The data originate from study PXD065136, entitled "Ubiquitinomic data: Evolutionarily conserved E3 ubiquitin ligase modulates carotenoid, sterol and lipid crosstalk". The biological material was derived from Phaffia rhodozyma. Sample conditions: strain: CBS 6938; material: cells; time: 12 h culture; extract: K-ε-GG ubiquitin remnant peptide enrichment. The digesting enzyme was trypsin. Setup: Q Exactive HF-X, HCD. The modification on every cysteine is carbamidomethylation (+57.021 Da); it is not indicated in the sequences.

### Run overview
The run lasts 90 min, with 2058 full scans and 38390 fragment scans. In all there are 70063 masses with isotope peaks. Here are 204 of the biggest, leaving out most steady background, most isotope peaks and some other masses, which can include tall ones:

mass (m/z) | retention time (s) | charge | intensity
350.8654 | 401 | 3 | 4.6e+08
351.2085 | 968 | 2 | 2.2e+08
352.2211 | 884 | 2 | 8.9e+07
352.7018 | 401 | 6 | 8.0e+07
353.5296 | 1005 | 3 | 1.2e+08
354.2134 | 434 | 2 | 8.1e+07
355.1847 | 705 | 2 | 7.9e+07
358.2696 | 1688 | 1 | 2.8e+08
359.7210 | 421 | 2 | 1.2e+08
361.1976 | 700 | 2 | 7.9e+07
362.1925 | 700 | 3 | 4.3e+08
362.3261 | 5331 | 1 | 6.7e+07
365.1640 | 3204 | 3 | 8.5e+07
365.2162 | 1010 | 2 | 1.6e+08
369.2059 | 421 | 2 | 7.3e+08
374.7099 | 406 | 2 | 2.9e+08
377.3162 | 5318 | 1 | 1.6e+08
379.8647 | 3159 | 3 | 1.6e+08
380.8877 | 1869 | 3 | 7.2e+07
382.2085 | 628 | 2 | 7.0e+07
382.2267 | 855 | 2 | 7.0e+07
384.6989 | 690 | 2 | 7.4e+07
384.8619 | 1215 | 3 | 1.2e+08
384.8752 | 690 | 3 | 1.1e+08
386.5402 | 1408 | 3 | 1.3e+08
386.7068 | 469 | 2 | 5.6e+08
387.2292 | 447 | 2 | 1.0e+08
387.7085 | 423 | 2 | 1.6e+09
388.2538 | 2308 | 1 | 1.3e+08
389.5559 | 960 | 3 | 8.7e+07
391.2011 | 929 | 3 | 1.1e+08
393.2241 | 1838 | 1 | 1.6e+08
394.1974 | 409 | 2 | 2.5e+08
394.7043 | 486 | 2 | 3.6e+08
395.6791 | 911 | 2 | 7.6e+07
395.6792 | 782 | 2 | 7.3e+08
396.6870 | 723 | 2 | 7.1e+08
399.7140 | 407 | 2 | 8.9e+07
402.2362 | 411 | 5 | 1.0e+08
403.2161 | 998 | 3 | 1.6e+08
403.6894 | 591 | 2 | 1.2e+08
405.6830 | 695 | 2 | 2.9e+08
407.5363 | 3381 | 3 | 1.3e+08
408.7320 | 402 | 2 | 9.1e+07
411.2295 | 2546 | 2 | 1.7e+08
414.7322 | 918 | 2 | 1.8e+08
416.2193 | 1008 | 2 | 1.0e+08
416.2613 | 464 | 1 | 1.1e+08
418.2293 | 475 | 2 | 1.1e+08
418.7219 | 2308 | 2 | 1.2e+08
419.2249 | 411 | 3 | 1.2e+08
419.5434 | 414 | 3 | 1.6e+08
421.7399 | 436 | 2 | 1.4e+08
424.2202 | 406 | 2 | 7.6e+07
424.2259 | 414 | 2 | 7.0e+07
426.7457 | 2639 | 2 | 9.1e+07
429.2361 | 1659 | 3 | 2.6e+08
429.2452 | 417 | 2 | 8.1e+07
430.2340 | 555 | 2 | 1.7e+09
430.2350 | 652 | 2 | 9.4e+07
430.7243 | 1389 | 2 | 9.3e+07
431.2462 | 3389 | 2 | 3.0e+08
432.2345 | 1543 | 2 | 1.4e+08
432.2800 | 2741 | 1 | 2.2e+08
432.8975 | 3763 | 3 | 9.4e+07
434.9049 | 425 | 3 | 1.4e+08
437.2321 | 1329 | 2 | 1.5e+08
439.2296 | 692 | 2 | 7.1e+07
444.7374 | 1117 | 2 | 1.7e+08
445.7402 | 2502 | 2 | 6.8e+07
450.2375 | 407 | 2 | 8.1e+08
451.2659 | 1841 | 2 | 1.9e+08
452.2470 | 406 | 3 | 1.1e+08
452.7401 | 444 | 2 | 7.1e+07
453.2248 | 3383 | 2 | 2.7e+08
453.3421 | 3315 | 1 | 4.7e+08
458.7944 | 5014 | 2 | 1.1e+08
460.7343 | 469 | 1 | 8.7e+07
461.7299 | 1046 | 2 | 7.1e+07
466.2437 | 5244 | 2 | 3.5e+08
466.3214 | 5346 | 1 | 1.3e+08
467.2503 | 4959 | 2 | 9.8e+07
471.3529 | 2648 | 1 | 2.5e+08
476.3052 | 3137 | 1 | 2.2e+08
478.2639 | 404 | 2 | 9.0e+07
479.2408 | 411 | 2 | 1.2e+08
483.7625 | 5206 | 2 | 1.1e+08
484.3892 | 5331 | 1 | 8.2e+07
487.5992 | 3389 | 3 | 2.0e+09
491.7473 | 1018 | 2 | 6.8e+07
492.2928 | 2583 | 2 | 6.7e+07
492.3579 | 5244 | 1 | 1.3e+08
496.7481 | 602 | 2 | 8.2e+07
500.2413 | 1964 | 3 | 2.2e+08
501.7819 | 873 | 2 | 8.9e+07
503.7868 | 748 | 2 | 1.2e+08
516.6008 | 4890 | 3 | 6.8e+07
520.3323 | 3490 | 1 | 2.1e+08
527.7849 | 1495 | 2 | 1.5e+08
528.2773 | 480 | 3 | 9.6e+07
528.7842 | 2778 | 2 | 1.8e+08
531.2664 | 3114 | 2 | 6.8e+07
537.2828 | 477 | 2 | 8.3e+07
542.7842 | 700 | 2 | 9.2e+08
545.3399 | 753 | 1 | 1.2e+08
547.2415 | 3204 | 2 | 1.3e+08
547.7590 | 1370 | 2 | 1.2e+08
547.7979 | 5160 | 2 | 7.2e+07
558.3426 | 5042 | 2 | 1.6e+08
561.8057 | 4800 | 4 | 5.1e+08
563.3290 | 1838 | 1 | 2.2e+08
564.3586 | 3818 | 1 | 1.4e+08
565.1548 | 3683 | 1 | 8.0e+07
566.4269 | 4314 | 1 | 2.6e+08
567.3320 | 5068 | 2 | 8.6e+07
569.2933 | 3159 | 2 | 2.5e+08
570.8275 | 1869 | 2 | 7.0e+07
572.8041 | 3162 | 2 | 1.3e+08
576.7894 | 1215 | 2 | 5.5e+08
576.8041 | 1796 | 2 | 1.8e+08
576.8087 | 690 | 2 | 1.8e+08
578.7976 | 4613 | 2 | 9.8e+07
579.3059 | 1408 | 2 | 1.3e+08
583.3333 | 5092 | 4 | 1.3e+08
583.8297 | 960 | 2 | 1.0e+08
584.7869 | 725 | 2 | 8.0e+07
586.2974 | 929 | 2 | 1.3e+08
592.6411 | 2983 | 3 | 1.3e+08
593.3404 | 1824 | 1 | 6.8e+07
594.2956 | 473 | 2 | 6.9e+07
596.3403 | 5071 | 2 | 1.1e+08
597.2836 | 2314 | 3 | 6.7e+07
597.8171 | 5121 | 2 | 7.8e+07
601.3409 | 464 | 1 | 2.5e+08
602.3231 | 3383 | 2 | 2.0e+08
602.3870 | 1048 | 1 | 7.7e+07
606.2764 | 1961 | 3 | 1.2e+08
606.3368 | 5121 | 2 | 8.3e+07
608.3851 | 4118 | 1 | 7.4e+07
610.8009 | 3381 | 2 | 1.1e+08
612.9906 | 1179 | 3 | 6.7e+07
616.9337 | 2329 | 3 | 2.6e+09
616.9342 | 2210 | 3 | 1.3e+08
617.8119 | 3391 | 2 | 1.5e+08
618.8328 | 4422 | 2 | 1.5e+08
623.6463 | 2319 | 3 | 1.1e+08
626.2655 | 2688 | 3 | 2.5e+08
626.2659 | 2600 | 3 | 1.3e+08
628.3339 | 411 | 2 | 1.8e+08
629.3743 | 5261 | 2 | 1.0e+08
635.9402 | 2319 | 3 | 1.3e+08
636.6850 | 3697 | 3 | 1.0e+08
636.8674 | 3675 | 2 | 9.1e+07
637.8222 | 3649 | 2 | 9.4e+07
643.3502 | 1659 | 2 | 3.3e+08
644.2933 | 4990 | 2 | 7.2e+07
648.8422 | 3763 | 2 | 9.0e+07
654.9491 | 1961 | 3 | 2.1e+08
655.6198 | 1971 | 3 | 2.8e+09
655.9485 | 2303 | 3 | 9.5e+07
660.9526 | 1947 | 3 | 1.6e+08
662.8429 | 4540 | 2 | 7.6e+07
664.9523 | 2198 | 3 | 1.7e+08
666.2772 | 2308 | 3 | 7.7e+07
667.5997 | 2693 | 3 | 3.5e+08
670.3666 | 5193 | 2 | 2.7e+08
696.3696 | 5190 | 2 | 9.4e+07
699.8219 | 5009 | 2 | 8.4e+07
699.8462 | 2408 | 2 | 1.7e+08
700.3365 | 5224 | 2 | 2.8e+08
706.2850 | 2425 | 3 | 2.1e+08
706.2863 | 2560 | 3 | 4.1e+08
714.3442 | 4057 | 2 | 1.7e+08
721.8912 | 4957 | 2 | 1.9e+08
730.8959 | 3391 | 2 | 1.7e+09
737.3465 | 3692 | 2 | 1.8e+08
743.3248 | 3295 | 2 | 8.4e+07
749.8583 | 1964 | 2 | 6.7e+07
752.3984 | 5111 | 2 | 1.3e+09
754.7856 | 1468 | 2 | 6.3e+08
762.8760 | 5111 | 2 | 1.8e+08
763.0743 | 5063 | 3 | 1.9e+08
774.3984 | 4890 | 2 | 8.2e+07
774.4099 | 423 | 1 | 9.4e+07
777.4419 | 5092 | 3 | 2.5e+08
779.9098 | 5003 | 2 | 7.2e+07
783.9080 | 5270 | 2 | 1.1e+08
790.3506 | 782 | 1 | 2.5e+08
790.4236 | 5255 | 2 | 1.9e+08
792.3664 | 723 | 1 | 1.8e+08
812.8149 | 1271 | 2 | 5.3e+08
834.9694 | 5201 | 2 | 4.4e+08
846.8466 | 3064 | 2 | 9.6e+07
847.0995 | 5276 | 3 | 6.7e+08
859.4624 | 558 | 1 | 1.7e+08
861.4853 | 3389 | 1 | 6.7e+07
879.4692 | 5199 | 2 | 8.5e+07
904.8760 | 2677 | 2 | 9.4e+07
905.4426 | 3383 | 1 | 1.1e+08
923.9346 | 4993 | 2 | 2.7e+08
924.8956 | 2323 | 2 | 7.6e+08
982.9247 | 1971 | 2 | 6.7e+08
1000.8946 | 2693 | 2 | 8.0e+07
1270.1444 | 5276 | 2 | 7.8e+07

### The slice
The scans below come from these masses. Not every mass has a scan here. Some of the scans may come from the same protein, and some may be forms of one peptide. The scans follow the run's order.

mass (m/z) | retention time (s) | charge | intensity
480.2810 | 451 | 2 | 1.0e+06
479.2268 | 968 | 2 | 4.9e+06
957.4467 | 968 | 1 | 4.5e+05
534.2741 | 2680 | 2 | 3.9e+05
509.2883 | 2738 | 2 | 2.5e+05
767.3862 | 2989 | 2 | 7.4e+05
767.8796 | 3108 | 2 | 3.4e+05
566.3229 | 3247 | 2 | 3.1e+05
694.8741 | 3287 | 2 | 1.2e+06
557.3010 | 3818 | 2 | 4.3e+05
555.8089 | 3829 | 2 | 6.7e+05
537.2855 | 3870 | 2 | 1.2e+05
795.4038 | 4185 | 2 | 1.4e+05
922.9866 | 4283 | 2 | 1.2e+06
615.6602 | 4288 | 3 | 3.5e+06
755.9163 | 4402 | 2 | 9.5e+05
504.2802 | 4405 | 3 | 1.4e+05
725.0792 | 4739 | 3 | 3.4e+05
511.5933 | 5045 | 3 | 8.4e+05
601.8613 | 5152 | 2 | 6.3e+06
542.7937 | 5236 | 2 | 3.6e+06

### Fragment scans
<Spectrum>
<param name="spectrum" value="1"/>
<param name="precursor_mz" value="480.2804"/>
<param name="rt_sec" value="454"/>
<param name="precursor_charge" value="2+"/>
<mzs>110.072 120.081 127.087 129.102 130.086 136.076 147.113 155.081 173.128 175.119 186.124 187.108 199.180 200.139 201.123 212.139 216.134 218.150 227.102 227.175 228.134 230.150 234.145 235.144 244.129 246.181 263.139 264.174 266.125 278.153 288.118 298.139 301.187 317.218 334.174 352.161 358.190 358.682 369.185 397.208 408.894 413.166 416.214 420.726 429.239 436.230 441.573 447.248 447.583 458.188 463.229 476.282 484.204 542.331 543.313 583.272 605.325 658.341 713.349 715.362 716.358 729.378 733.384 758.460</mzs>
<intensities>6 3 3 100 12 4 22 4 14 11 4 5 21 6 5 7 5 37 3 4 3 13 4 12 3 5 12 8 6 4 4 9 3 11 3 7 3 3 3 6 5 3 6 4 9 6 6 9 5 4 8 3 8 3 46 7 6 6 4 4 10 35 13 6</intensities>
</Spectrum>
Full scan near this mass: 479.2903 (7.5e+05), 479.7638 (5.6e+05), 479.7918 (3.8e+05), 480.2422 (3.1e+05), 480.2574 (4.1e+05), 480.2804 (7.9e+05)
Marked peaks: 147.113 is y1 | 234.145 is y2 | 476.282 is y3 | 605.325 is y4 | 733.384 is y5 | 227.175 is b2 | 129.102 is y1-18 | 130.086 is y1-17 | 216.134 is y2-18 | 716.358 is y5-17 | 358.190 is y5-18(2+) | 358.682 is y5-17(2+) | 199.180 is a2
First choice: LIQEK[GG]SK
Assignment confidence: 0.90
Alternative assignments: none
Source protein: Uncharacterized conserved protein (A0A0F7SH21, Phaffia rhodozyma)
Likely co-fragmented peptide: TKADPEAVK, 2+, precursor 479.76. Ions: 230.150 is b2 | 246.181 is y2 | 301.187 is b3 | 317.218 is y3 | 416.214 is b4 | 543.313 is y5 | 658.341 is y6 | 713.349 is b7 | 729.378 is y7

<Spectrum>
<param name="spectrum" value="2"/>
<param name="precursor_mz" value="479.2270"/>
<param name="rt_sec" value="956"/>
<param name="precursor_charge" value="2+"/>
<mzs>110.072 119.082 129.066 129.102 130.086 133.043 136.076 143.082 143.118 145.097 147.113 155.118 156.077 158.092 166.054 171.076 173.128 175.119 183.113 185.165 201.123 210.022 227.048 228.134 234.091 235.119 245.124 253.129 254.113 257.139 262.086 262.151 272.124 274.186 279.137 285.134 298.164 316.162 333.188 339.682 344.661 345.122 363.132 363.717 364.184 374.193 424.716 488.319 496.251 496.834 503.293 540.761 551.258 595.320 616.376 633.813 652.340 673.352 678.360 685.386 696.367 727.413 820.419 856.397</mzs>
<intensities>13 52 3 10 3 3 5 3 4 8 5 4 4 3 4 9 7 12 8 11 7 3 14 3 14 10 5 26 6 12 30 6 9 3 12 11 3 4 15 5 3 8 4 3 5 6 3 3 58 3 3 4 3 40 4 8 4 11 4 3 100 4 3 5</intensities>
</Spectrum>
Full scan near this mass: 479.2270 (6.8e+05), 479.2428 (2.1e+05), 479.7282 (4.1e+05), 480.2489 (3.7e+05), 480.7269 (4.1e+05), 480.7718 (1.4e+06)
Marked peaks: 175.119 is y1 | 262.151 is y2 | 333.188 is y3 | 496.251 is y4 | 595.320 is y5 | 298.164 is y5(2+) | 696.367 is y6 | 856.397 is y7 | 262.086 is b2 | 363.132 is b3 | 158.092 is y1-17 | 245.124 is y2-17 | 316.162 is y3-17 | 678.360 is y6-18 | 339.682 is y6-18(2+) | 345.122 is b3-18 | 234.091 is a2 | 173.128 is int TV-28 | 183.113 is int TV-18 | 201.123 is int TV | 364.184 is int TVY | 133.043 is imm(C(cam)) | 136.076 is imm(Y)
First choice: TCTVYASR
Assignment confidence: 0.99
Alternative assignments: none
Source protein: Mitochondrial import inner membrane translocase subunit TIM54 (A0A0F7SV35, Phaffia rhodozyma)

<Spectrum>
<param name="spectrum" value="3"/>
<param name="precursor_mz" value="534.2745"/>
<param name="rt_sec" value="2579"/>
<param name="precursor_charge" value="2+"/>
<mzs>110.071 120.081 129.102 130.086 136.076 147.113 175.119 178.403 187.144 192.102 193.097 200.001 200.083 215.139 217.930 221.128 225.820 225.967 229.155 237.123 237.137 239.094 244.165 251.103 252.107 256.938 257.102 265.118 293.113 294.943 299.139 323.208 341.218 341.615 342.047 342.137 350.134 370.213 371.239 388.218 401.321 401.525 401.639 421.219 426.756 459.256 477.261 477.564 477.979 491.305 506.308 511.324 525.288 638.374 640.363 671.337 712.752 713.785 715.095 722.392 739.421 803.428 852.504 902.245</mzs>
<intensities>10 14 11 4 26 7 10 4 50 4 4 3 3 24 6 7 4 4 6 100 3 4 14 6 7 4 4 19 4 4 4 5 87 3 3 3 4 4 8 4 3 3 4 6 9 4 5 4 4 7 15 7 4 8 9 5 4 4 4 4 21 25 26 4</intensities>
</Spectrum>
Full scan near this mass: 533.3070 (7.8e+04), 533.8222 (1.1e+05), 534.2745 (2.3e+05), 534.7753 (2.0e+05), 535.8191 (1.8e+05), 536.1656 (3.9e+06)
Marked peaks: 147.113 is y1 | 244.165 is y2 | 341.218 is y3 | 511.324 is y5 | 640.363 is y6 | 803.428 is y7 | 265.118 is b2 | 129.102 is y1-18 | 130.086 is y1-17 | 323.208 is y3-18 | 237.123 is a2 | 293.113 is int YE | 350.134 is int YEG | 136.076 is imm(Y)
First choice: TYYEGLPPK
Assignment confidence: 0.99
Alternative assignments: none
Source protein: Mitochondrial import inner membrane translocase subunit TIM54 (A0A0F7SV35, Phaffia rhodozyma)

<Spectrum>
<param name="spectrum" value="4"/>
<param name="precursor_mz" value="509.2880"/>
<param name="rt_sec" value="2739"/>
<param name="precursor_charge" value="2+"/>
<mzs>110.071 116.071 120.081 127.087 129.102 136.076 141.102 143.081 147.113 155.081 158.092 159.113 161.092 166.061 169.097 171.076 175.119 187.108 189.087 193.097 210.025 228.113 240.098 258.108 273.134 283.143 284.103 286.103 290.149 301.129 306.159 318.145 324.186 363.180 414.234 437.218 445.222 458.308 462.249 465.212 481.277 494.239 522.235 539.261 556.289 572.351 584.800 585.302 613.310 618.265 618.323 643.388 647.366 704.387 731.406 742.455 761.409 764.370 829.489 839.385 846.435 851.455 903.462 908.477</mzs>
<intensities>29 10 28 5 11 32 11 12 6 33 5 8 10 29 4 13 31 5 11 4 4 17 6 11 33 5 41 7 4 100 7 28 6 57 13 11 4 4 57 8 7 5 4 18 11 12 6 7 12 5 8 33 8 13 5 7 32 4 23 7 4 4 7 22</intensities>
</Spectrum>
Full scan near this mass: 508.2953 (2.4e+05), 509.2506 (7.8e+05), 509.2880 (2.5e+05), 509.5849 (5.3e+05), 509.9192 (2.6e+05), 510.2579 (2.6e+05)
Marked peaks: 175.119 is y1 | 458.308 is y4 | 572.351 is y5 | 643.388 is y6 | 742.455 is y7 | 829.489 is y8 | 189.087 is b2 | 158.092 is y1-17 | 171.076 is b2-18 | 258.108 is b3-18 | 161.092 is a2
First choice: STSVANGLLR
Assignment confidence: 0.98
Alternative assignments: none
Source protein: Presequence protease, mitochondrial (A0A0F7SL97, Phaffia rhodozyma)

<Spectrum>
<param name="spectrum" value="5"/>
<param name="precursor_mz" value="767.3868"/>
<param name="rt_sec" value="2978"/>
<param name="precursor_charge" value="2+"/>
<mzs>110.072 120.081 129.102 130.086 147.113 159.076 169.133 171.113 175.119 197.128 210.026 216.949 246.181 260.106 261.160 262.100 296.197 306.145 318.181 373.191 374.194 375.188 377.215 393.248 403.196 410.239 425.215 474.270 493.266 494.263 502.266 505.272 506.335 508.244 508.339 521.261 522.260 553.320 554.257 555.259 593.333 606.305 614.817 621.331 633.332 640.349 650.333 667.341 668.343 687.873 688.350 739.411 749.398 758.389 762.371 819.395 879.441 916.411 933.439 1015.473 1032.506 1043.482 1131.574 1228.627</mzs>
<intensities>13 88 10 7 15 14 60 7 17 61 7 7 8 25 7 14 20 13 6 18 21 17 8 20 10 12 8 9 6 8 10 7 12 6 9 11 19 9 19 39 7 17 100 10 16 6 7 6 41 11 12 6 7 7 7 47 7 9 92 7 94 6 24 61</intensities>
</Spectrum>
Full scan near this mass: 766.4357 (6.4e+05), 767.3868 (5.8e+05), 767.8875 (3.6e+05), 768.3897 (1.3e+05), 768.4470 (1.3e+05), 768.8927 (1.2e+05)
Marked peaks: 175.119 is y1 | 377.215 is y3 | 505.272 is y4 | 633.332 is y5 | 762.371 is y6 | 819.395 is y7 | 933.439 is y8 | 1032.506 is y9 | 1131.574 is y10 | 1228.627 is y11 | 614.817 is y11(2+) | 688.350 is y12(2+) | 159.076 is b2 | 306.145 is b3 | 403.196 is b4 | 502.266 is b5 | 916.411 is y8-17 | 1015.473 is y9-17 | 508.244 is y9-17(2+) | 606.305 is y11-17(2+) | 474.270 is a5 | 169.133 is int PV-28 | 197.128 is int PV | 296.197 is int PVV | 410.239 is int PVVN | 120.081 is imm(F)
First choice: TGFPVVNGEQQTTR
Assignment confidence: 0.99
Alternative assignments: none
Source protein: Uncharacterized conserved protein (A0A0F7SH21, Phaffia rhodozyma)

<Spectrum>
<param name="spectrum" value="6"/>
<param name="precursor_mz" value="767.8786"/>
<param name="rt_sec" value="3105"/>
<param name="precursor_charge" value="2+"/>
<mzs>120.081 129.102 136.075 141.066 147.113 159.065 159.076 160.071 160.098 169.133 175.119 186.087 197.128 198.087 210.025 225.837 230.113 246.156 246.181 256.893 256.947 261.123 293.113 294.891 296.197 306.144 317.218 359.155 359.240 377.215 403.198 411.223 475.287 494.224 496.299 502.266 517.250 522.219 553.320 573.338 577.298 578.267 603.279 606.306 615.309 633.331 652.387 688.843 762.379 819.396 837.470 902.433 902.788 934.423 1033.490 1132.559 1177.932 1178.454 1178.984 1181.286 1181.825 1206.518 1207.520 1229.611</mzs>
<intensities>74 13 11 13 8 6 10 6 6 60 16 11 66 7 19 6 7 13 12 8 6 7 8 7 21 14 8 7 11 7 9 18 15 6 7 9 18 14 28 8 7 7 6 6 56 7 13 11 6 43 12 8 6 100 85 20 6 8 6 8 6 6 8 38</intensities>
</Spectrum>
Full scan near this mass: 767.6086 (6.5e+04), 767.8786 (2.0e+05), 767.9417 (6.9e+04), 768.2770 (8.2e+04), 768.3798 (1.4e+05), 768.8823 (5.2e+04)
Against scan 5, this peptide measures about 0.98 Da heavier. Recurring here: that scan's b3, b4, b5, y1, y3, y5, y6 and y7. Shifted by that mass, divided by the ion's charge: scan 5's y8 to 934.423, y9 to 1033.490, y10 to 1132.559, y11 to 1229.611, y11(2+) to 615.309.
Marked peaks: 175.119 is y1 | 377.215 is y3 | 633.331 is y5 | 762.379 is y6 | 819.396 is y7 | 934.423 is y8 | 1033.490 is y9 | 517.250 is y9(2+) | 1132.559 is y10 | 1229.611 is y11 | 615.309 is y11(2+) | 688.843 is y12(2+) | 159.076 is b2 | 306.144 is b3 | 403.198 is b4 | 502.266 is b5 | 902.433 is b9 | 606.306 is y11-18(2+) | 141.066 is b2-18 | 169.133 is int PV-28 | 197.128 is int PV | 230.113 is int QT | 296.197 is int PVV | 411.223 is int PVVN[Deamidated] | 120.081 is imm(F)
First choice: TGFPVVN[Deamidated]GEQQTTR
Assignment confidence: 0.99
Alternative assignments: none
Source protein: Uncharacterized conserved protein (A0A0F7SH21, Phaffia rhodozyma)

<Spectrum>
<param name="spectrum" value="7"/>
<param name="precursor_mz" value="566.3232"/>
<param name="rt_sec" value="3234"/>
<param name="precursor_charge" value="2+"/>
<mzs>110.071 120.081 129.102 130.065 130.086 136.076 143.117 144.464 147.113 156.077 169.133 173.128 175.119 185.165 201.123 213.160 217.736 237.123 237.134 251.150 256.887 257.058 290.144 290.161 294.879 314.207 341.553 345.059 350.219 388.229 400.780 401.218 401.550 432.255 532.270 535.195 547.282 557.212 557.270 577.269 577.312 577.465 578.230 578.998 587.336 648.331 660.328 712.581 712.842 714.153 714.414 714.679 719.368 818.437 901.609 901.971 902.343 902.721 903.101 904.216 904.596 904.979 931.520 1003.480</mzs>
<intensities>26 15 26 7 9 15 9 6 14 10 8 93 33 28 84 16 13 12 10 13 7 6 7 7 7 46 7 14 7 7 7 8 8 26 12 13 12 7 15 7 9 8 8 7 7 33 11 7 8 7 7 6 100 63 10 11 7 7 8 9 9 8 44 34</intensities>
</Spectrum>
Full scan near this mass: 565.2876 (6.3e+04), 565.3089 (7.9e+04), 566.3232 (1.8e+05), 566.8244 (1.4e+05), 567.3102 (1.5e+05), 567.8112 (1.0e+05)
Marked peaks: 175.119 is y1 | 432.255 is y4 | 547.282 is y5 | 648.331 is y6 | 719.368 is y7 | 818.437 is y8 | 931.520 is y9 | 201.123 is b2 | 314.207 is b3 | 173.128 is a2 | 185.165 is int LV-28 | 213.160 is int LV
First choice: SILVATDVASR
Assignment confidence: 0.99
Alternative assignments: none
Source protein: ATP-dependent rRNA helicase RRP3 (A0A0F7SPR0, Phaffia rhodozyma)

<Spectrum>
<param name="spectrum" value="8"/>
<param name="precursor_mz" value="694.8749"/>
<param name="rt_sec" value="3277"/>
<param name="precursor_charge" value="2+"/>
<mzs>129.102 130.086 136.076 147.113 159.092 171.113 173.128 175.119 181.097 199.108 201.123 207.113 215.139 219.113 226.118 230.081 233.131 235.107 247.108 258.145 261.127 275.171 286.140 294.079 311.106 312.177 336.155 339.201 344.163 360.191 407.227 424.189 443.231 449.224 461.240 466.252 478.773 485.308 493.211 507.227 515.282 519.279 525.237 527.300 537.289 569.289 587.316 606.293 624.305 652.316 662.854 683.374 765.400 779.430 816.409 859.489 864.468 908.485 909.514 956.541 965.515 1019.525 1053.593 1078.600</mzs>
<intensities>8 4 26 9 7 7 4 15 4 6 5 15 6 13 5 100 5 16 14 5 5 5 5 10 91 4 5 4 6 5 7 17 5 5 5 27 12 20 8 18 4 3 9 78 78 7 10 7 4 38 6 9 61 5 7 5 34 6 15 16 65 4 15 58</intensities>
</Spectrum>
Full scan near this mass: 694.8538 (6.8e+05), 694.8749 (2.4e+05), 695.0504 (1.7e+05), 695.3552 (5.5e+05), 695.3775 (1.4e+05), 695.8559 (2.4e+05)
Marked peaks: 147.113 is y1 | 275.171 is y2 | 485.308 is y4 | 859.489 is y8 | 956.541 is y9 | 478.773 is y9(2+) | 1053.593 is y10 | 527.300 is y10(2+) | 235.107 is b2 | 336.155 is b3 | 129.102 is y1-18 | 130.086 is y1-17 | 258.145 is y2-17 | 207.113 is a2
First choice: SFTPPSSTVPIQK
Assignment confidence: 0.99
Alternative assignments: none
Source protein: Presequence protease, mitochondrial (A0A0F7SL97, Phaffia rhodozyma)
Likely co-fragmented peptide: SEVRPLLNPPAPQPAPSPSK, 3+, precursor 694.72. Ions: 515.282 is y5 | 683.374 is y7 | 908.485 is y9 | 909.514 is b8

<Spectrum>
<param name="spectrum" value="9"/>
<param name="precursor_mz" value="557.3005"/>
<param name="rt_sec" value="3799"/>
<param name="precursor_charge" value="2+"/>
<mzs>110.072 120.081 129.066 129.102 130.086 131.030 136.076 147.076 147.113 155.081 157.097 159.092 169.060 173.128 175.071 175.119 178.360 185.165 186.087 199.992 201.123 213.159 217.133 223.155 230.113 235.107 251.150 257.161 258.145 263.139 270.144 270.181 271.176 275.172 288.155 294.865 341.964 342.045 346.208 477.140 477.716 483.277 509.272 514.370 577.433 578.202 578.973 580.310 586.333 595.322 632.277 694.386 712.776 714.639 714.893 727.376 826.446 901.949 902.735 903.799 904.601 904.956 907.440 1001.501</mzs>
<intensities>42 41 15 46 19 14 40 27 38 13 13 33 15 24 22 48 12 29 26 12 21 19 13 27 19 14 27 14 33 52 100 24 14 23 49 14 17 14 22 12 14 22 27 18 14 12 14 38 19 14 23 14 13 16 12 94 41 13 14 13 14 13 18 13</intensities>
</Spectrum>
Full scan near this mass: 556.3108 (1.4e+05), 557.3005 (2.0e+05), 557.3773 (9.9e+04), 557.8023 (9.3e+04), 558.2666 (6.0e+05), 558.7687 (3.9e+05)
Marked peaks: 147.113 is y1 | 275.172 is y2 | 346.208 is y3 | 509.272 is y4 | 580.310 is y5 | 727.376 is y6 | 826.446 is y7 | 175.071 is b2 | 288.155 is b3 | 129.102 is y1-18 | 130.086 is y1-17 | 257.161 is y2-18 | 258.145 is y2-17 | 270.144 is b3-18 | 147.076 is a2 | 120.081 is imm(F) | 136.076 is imm(Y)
First choice: SSLVFAYAQK
Assignment confidence: 0.99
Alternative assignments: none
Source protein: Presequence protease, mitochondrial (A0A0F7SL97, Phaffia rhodozyma)

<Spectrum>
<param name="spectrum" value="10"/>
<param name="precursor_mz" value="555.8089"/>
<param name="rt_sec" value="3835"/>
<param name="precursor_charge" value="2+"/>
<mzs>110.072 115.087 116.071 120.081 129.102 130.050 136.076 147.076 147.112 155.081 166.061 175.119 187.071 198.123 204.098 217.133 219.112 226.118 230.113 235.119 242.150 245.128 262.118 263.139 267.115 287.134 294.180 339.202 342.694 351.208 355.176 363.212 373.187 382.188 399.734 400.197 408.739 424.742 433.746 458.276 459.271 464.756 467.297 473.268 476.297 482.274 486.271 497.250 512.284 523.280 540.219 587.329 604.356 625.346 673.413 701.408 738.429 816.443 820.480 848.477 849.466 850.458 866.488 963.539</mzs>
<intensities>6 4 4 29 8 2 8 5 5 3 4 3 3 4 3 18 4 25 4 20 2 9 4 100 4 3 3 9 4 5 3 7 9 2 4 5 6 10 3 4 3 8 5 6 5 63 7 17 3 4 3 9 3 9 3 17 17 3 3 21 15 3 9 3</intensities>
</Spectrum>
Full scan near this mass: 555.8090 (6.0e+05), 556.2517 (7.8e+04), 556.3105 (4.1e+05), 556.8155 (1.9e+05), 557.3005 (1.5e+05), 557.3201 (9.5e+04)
Marked peaks: nothing assigned
First choice: unassigned

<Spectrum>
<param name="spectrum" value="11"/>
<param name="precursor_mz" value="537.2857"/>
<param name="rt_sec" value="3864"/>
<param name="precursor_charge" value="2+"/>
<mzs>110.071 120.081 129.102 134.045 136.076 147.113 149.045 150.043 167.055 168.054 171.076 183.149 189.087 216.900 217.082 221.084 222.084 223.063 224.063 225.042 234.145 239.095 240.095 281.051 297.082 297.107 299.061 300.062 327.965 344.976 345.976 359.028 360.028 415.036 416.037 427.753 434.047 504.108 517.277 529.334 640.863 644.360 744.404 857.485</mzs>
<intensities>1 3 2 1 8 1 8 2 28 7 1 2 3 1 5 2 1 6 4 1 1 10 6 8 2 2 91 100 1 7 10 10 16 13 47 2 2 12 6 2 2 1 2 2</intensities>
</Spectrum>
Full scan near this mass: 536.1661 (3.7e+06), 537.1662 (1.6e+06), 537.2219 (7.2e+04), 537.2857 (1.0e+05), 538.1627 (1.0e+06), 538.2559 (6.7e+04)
Marked peaks: 147.113 is y1 | 234.145 is y2 | 517.277 is y4 | 744.404 is y7 | 857.485 is y8 | 217.082 is b2 | 129.102 is y1-18 | 189.087 is a2
First choice: SELGAVPWSK
Assignment confidence: 0.90
Alternative assignments: none
Source protein: Presequence protease, mitochondrial (A0A0F7SL97, Phaffia rhodozyma)

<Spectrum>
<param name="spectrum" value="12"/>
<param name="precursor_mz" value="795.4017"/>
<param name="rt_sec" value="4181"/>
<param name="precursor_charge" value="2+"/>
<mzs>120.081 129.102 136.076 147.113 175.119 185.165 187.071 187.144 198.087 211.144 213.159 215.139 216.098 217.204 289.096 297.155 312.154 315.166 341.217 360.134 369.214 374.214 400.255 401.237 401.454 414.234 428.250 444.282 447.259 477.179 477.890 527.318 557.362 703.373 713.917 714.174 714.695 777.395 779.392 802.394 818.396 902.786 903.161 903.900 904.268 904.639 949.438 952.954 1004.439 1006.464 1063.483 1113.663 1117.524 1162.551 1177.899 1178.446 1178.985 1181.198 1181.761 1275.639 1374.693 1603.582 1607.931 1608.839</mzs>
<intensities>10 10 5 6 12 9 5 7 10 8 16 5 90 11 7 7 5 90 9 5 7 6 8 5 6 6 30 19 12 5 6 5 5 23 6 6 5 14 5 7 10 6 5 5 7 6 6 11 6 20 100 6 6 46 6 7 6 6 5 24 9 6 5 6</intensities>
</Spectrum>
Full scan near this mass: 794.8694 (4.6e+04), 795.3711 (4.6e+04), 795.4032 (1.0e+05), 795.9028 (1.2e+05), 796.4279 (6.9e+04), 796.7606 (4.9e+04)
Marked peaks: 175.119 is y1 | 374.214 is y3 | 703.373 is y6 | 818.396 is y7 | 949.438 is y8 | 1006.464 is y9 | 1063.483 is y10 | 1162.551 is y11 | 1275.639 is y12 | 1374.693 is y13 | 216.098 is b2 | 315.166 is b3 | 428.250 is b4 | 527.318 is b5 | 198.087 is b2-18 | 297.155 is b3-18 | 400.255 is a4 | 185.165 is int VL-28 | 213.159 is int VL | 341.217 is int QVL
First choice: SQVLVGGMDSIEQAR
Assignment confidence: 0.99
Alternative assignments: none
Source protein: ATP-dependent rRNA helicase RRP3 (A0A0F7SPR0, Phaffia rhodozyma)

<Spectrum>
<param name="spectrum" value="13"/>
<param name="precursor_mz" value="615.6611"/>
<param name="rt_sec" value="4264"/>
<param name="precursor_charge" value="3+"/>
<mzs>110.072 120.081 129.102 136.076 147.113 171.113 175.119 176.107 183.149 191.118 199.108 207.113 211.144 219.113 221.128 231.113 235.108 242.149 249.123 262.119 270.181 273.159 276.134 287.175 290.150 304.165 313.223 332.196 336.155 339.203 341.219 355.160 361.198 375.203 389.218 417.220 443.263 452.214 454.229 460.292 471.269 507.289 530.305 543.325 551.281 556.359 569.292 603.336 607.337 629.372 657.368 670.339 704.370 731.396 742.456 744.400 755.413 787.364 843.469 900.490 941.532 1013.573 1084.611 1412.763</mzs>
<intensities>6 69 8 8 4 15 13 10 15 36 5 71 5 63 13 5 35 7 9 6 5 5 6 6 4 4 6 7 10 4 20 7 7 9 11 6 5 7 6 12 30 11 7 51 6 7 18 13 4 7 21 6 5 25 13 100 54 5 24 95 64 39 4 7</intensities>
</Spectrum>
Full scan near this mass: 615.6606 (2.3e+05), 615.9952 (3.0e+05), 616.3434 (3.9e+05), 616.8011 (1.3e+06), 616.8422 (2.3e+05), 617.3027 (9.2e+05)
Against scan 8, this peptide measures about 456.23 Da heavier. The peaks in common include scan 8's b2 and b3. Shifted by that mass, divided by the ion's charge: that scan's y1 to 603.336 (y3 here), y2 to 731.396 (y4 here), y4 to 941.532 (y6 here), y9 to 1412.763 (y11 here), y10(2+) to 755.413 (y12(2+) here).
Marked peaks: 175.119 is y1 | 361.198 is y2 | 603.336 is y3 | 731.396 is y4 | 941.532 is y6 | 471.269 is y6(2+) | 1412.763 is y11 | 755.413 is y12(2+) | 235.108 is b2 | 336.155 is b3 | 787.364 is b8-18 | 207.113 is a2 | 339.203 is int PIQ | 569.292 is int PPSSTV | 120.081 is imm(F)
First choice: SFTPPSSTVPIQK[GG]WR
Assignment confidence: 0.99
Alternative assignments: none
Source protein: Presequence protease, mitochondrial (A0A0F7SL97, Phaffia rhodozyma)
Likely co-fragmented peptide: FALGVSNPSALR, 2+, precursor 616.34. Ions: 219.113 is b2 | 332.196 is b3 | 389.218 is b4 | 543.325 is y5 | 657.368 is y6 | 744.400 is y7 | 843.469 is y8 | 900.490 is y9 | 1013.573 is y10 | 1084.611 is y11

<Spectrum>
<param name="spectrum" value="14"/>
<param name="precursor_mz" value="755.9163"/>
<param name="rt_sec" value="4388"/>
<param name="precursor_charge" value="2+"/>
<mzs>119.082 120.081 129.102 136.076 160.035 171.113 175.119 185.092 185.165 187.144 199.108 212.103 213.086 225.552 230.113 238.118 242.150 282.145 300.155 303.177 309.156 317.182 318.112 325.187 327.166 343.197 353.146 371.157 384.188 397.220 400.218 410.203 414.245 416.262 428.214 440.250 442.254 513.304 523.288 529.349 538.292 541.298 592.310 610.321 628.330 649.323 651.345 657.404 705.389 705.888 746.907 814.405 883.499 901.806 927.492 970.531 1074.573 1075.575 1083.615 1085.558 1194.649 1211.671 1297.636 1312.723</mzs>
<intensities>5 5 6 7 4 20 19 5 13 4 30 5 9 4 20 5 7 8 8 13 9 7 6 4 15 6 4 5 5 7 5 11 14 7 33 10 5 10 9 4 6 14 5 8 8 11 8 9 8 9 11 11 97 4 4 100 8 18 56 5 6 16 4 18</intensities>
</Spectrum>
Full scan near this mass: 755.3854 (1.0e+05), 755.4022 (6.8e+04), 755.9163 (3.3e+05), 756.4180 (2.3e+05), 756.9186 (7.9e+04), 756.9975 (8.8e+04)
Marked peaks: 175.119 is y1 | 303.177 is y2 | 416.262 is y3 | 529.349 is y4 | 657.404 is y5 | 883.499 is y7 | 442.254 is y7(2+) | 970.531 is y8 | 1083.615 is y9 | 1211.671 is y10 | 1312.723 is y11 | 705.389 is y12(2+) | 199.108 is b2 | 300.155 is b3 | 428.214 is b4 | 541.298 is b5 | 628.330 is b6 | 1194.649 is y10-17 | 282.145 is b3-18 | 410.203 is b4-18 | 523.288 is b5-18 | 610.321 is b6-18 | 171.113 is a2 | 400.218 is a4 | 513.304 is a5 | 746.907 is p-18(2+) | 185.092 is int SP | 212.103 is int TQ-18 | 230.113 is int TQ | 242.150 is int QL | 309.156 is int PTQ-18 | 325.187 is int TQL-18 | 327.166 is int PTQ | 343.197 is int TQL | 440.250 is int PTQL | 705.888 is y12(2+) isotope
First choice: TPTQLSPEQLIQR
Assignment confidence: 0.99
Alternative assignments: none
Source protein: Mitochondrial import inner membrane translocase subunit TIM54 (A0A0F7SV35, Phaffia rhodozyma)

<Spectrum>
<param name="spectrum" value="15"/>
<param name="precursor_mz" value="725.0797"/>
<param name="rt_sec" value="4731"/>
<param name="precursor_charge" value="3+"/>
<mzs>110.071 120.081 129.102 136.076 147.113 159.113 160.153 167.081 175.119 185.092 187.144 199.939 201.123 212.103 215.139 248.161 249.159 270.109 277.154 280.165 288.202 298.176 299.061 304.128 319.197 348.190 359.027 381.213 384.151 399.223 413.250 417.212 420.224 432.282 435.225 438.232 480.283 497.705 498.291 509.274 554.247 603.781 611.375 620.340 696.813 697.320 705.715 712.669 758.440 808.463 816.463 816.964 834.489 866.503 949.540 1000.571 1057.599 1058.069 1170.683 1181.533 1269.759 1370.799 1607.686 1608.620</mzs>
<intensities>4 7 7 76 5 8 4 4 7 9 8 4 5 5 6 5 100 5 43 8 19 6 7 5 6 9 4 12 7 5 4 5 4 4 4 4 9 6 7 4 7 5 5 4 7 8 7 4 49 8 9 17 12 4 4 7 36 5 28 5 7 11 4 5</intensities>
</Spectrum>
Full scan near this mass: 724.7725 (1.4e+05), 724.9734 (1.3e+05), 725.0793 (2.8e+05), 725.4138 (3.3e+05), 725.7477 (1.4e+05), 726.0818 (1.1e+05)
Marked peaks: 147.113 is y1 | 248.161 is y2 | 319.197 is y3 | 432.282 is y4 | 758.440 is y8 | 1000.571 is y9 | 1057.599 is y10 | 1170.683 is y11 | 1269.759 is y12 | 1370.799 is y13 | 834.489 is y16(2+) | 277.154 is b2 | 348.190 is b3 | 435.225 is b4 | 129.102 is y1-18 | 417.212 is b4-18 | 249.159 is a2 | 167.081 is int PS-18 | 185.092 is int PS | 187.144 is int IT-28 | 201.123 is int SI | 215.139 is int IT | 280.165 is int PSI-18 | 298.176 is int PSI | 399.223 is int PSIT | 413.250 is int IGK[GG] | 498.291 is int PSITV | 611.375 is int PSITVI | 136.076 is imm(Y)
First choice: YLASAPSITVIGK[GG]PSAALATK
Assignment confidence: 0.99
Alternative assignments: none
Source protein: Presequence protease, mitochondrial (A0A0F7SL97, Phaffia rhodozyma)

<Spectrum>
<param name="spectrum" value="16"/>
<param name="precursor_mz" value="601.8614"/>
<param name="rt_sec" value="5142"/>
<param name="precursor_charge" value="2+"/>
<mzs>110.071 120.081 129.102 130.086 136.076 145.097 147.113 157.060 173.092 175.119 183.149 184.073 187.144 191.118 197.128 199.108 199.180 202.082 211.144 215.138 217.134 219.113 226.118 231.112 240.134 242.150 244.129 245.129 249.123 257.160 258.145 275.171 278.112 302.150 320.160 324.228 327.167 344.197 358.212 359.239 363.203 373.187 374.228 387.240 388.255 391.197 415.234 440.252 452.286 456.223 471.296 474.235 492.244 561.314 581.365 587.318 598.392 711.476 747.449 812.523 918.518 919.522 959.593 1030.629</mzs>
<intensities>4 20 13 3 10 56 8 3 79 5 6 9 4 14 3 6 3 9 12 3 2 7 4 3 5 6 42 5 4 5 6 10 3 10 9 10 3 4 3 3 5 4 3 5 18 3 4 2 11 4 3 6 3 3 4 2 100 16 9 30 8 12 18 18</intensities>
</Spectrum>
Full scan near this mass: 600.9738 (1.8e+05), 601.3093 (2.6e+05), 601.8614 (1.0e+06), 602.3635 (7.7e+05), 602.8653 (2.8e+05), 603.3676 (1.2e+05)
Marked peaks: 147.113 is y1 | 275.171 is y2 | 388.255 is y3 | 598.392 is y5 | 711.476 is y6 | 812.523 is y7 | 959.593 is y8 | 1030.629 is y9 | 173.092 is b2 | 244.129 is b3 | 391.197 is b4 | 492.244 is b5 | 129.102 is y1-18 | 130.086 is y1-17 | 257.160 is y2-18 | 258.145 is y2-17 | 581.365 is y5-17 | 471.296 is y8-18(2+) | 226.118 is b3-18 | 373.187 is b4-18 | 474.235 is b5-18 | 587.318 is b6-18 | 145.097 is a2 | 363.203 is a4 | 183.149 is int IP-28 | 187.144 is int TI-28 | 191.118 is int AF-28 | 197.128 is int TI-18 | 211.144 is int IP | 215.138 is int TI | 219.113 is int AF | 231.112 is int FT-18 | 242.150 is int LQ | 249.123 is int FT | 302.150 is int AFT-18 | 320.160 is int AFT | 324.228 is int IPI | 452.286 is int PILQ | 120.081 is imm(F)
First choice: TAAFTIPILQK
Assignment confidence: 0.99
Alternative assignments: none
Source protein: ATP-dependent rRNA helicase RRP3 (A0A0F7SPR0, Phaffia rhodozyma)

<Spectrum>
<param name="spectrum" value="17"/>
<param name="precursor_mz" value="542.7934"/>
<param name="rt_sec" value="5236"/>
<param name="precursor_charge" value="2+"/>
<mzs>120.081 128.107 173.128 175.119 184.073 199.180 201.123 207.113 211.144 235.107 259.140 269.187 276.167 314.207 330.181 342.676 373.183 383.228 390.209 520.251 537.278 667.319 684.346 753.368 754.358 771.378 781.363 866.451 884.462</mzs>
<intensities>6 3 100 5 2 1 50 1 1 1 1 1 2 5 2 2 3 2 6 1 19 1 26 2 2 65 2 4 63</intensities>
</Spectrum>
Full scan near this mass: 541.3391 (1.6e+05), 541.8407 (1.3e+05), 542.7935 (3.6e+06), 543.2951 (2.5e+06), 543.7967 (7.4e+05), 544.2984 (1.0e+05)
Marked peaks: 175.119 is y1 | 276.167 is y2 | 390.209 is y3 | 537.278 is y4 | 684.346 is y5 | 342.676 is y5(2+) | 771.378 is y6 | 884.462 is y7 | 201.123 is b2 | 314.207 is b3 | 259.140 is y2-17 | 373.183 is y3-17 | 520.251 is y4-17 | 667.319 is y5-17 | 753.368 is y6-18 | 754.358 is y6-17 | 866.451 is y7-18 | 383.228 is b4-18 | 173.128 is a2 | 207.113 is int SF-28 | 235.107 is int SF | 120.081 is imm(F)
First choice: SILSFFNTR
Assignment confidence: 0.99
Alternative assignments: none
Source protein: Mitochondrial import inner membrane translocase subunit TIM54 (A0A0F7SV35, Phaffia rhodozyma)

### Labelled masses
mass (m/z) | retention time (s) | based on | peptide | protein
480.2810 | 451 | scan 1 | LIQEK[GG]SK | Uncharacterized conserved protein (A0A0F7SH21)
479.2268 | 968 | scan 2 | TCTVYASR | Mitochondrial import inner membrane translocase subunit TIM54 (A0A0F7SV35)
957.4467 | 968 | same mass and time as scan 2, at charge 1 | TCTVYASR | Mitochondrial import inner membrane translocase subunit TIM54 (A0A0F7SV35)
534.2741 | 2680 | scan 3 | TYYEGLPPK | Mitochondrial import inner membrane translocase subunit TIM54 (A0A0F7SV35)
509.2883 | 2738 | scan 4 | STSVANGLLR | Presequence protease, mitochondrial (A0A0F7SL97)
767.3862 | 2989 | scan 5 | TGFPVVNGEQQTTR | Uncharacterized conserved protein (A0A0F7SH21)
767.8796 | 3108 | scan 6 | TGFPVVN[Deamidated]GEQQTTR | Uncharacterized conserved protein (A0A0F7SH21)
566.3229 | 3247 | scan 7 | SILVATDVASR | ATP-dependent rRNA helicase RRP3 (A0A0F7SPR0)
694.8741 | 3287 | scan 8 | SFTPPSSTVPIQK | Presequence protease, mitochondrial (A0A0F7SL97)
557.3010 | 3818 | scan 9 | SSLVFAYAQK | Presequence protease, mitochondrial (A0A0F7SL97)
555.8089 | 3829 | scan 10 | unlabelled | -
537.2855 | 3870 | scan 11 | SELGAVPWSK | Presequence protease, mitochondrial (A0A0F7SL97)
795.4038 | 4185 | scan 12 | SQVLVGGMDSIEQAR | ATP-dependent rRNA helicase RRP3 (A0A0F7SPR0)
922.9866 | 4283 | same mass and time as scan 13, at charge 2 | SFTPPSSTVPIQK[GG]WR | Presequence protease, mitochondrial (A0A0F7SL97)
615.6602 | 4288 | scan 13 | SFTPPSSTVPIQK[GG]WR | Presequence protease, mitochondrial (A0A0F7SL97)
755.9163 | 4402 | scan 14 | TPTQLSPEQLIQR | Mitochondrial import inner membrane translocase subunit TIM54 (A0A0F7SV35)
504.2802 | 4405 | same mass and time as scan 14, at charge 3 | TPTQLSPEQLIQR | Mitochondrial import inner membrane translocase subunit TIM54 (A0A0F7SV35)
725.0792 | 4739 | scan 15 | YLASAPSITVIGK[GG]PSAALATK | Presequence protease, mitochondrial (A0A0F7SL97)
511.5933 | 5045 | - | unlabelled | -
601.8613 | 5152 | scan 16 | TAAFTIPILQK | ATP-dependent rRNA helicase RRP3 (A0A0F7SPR0)
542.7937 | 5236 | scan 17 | SILSFFNTR | Mitochondrial import inner membrane translocase subunit TIM54 (A0A0F7SV35)

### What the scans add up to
- Scans 1, 5 and 6: 2 peptides of Uncharacterized conserved protein (A0A0F7SH21, Phaffia rhodozyma). These scans cover residues 502-508 and 517-530 of its 639 residues.
- Scans 2, 3, 14 and 17: 4 peptides of Mitochondrial import inner membrane translocase subunit TIM54 (A0A0F7SV35, Phaffia rhodozyma). These scans cover residues 87-94, 157-169, 297-305 and 373-381 of its 464 residues.
- Scans 4, 8, 9, 11, 13 and 15: 6 peptides of Presequence protease, mitochondrial (A0A0F7SL97, Phaffia rhodozyma). These scans cover residues 78-92, 520-540, 777-786, 850-859 and 983-992 of its 1109 residues.
- Scans 7, 12 and 16: 3 peptides of ATP-dependent rRNA helicase RRP3 (A0A0F7SPR0, Phaffia rhodozyma). These scans cover residues 89-99, 139-153 and 336-346 of its 490 residues.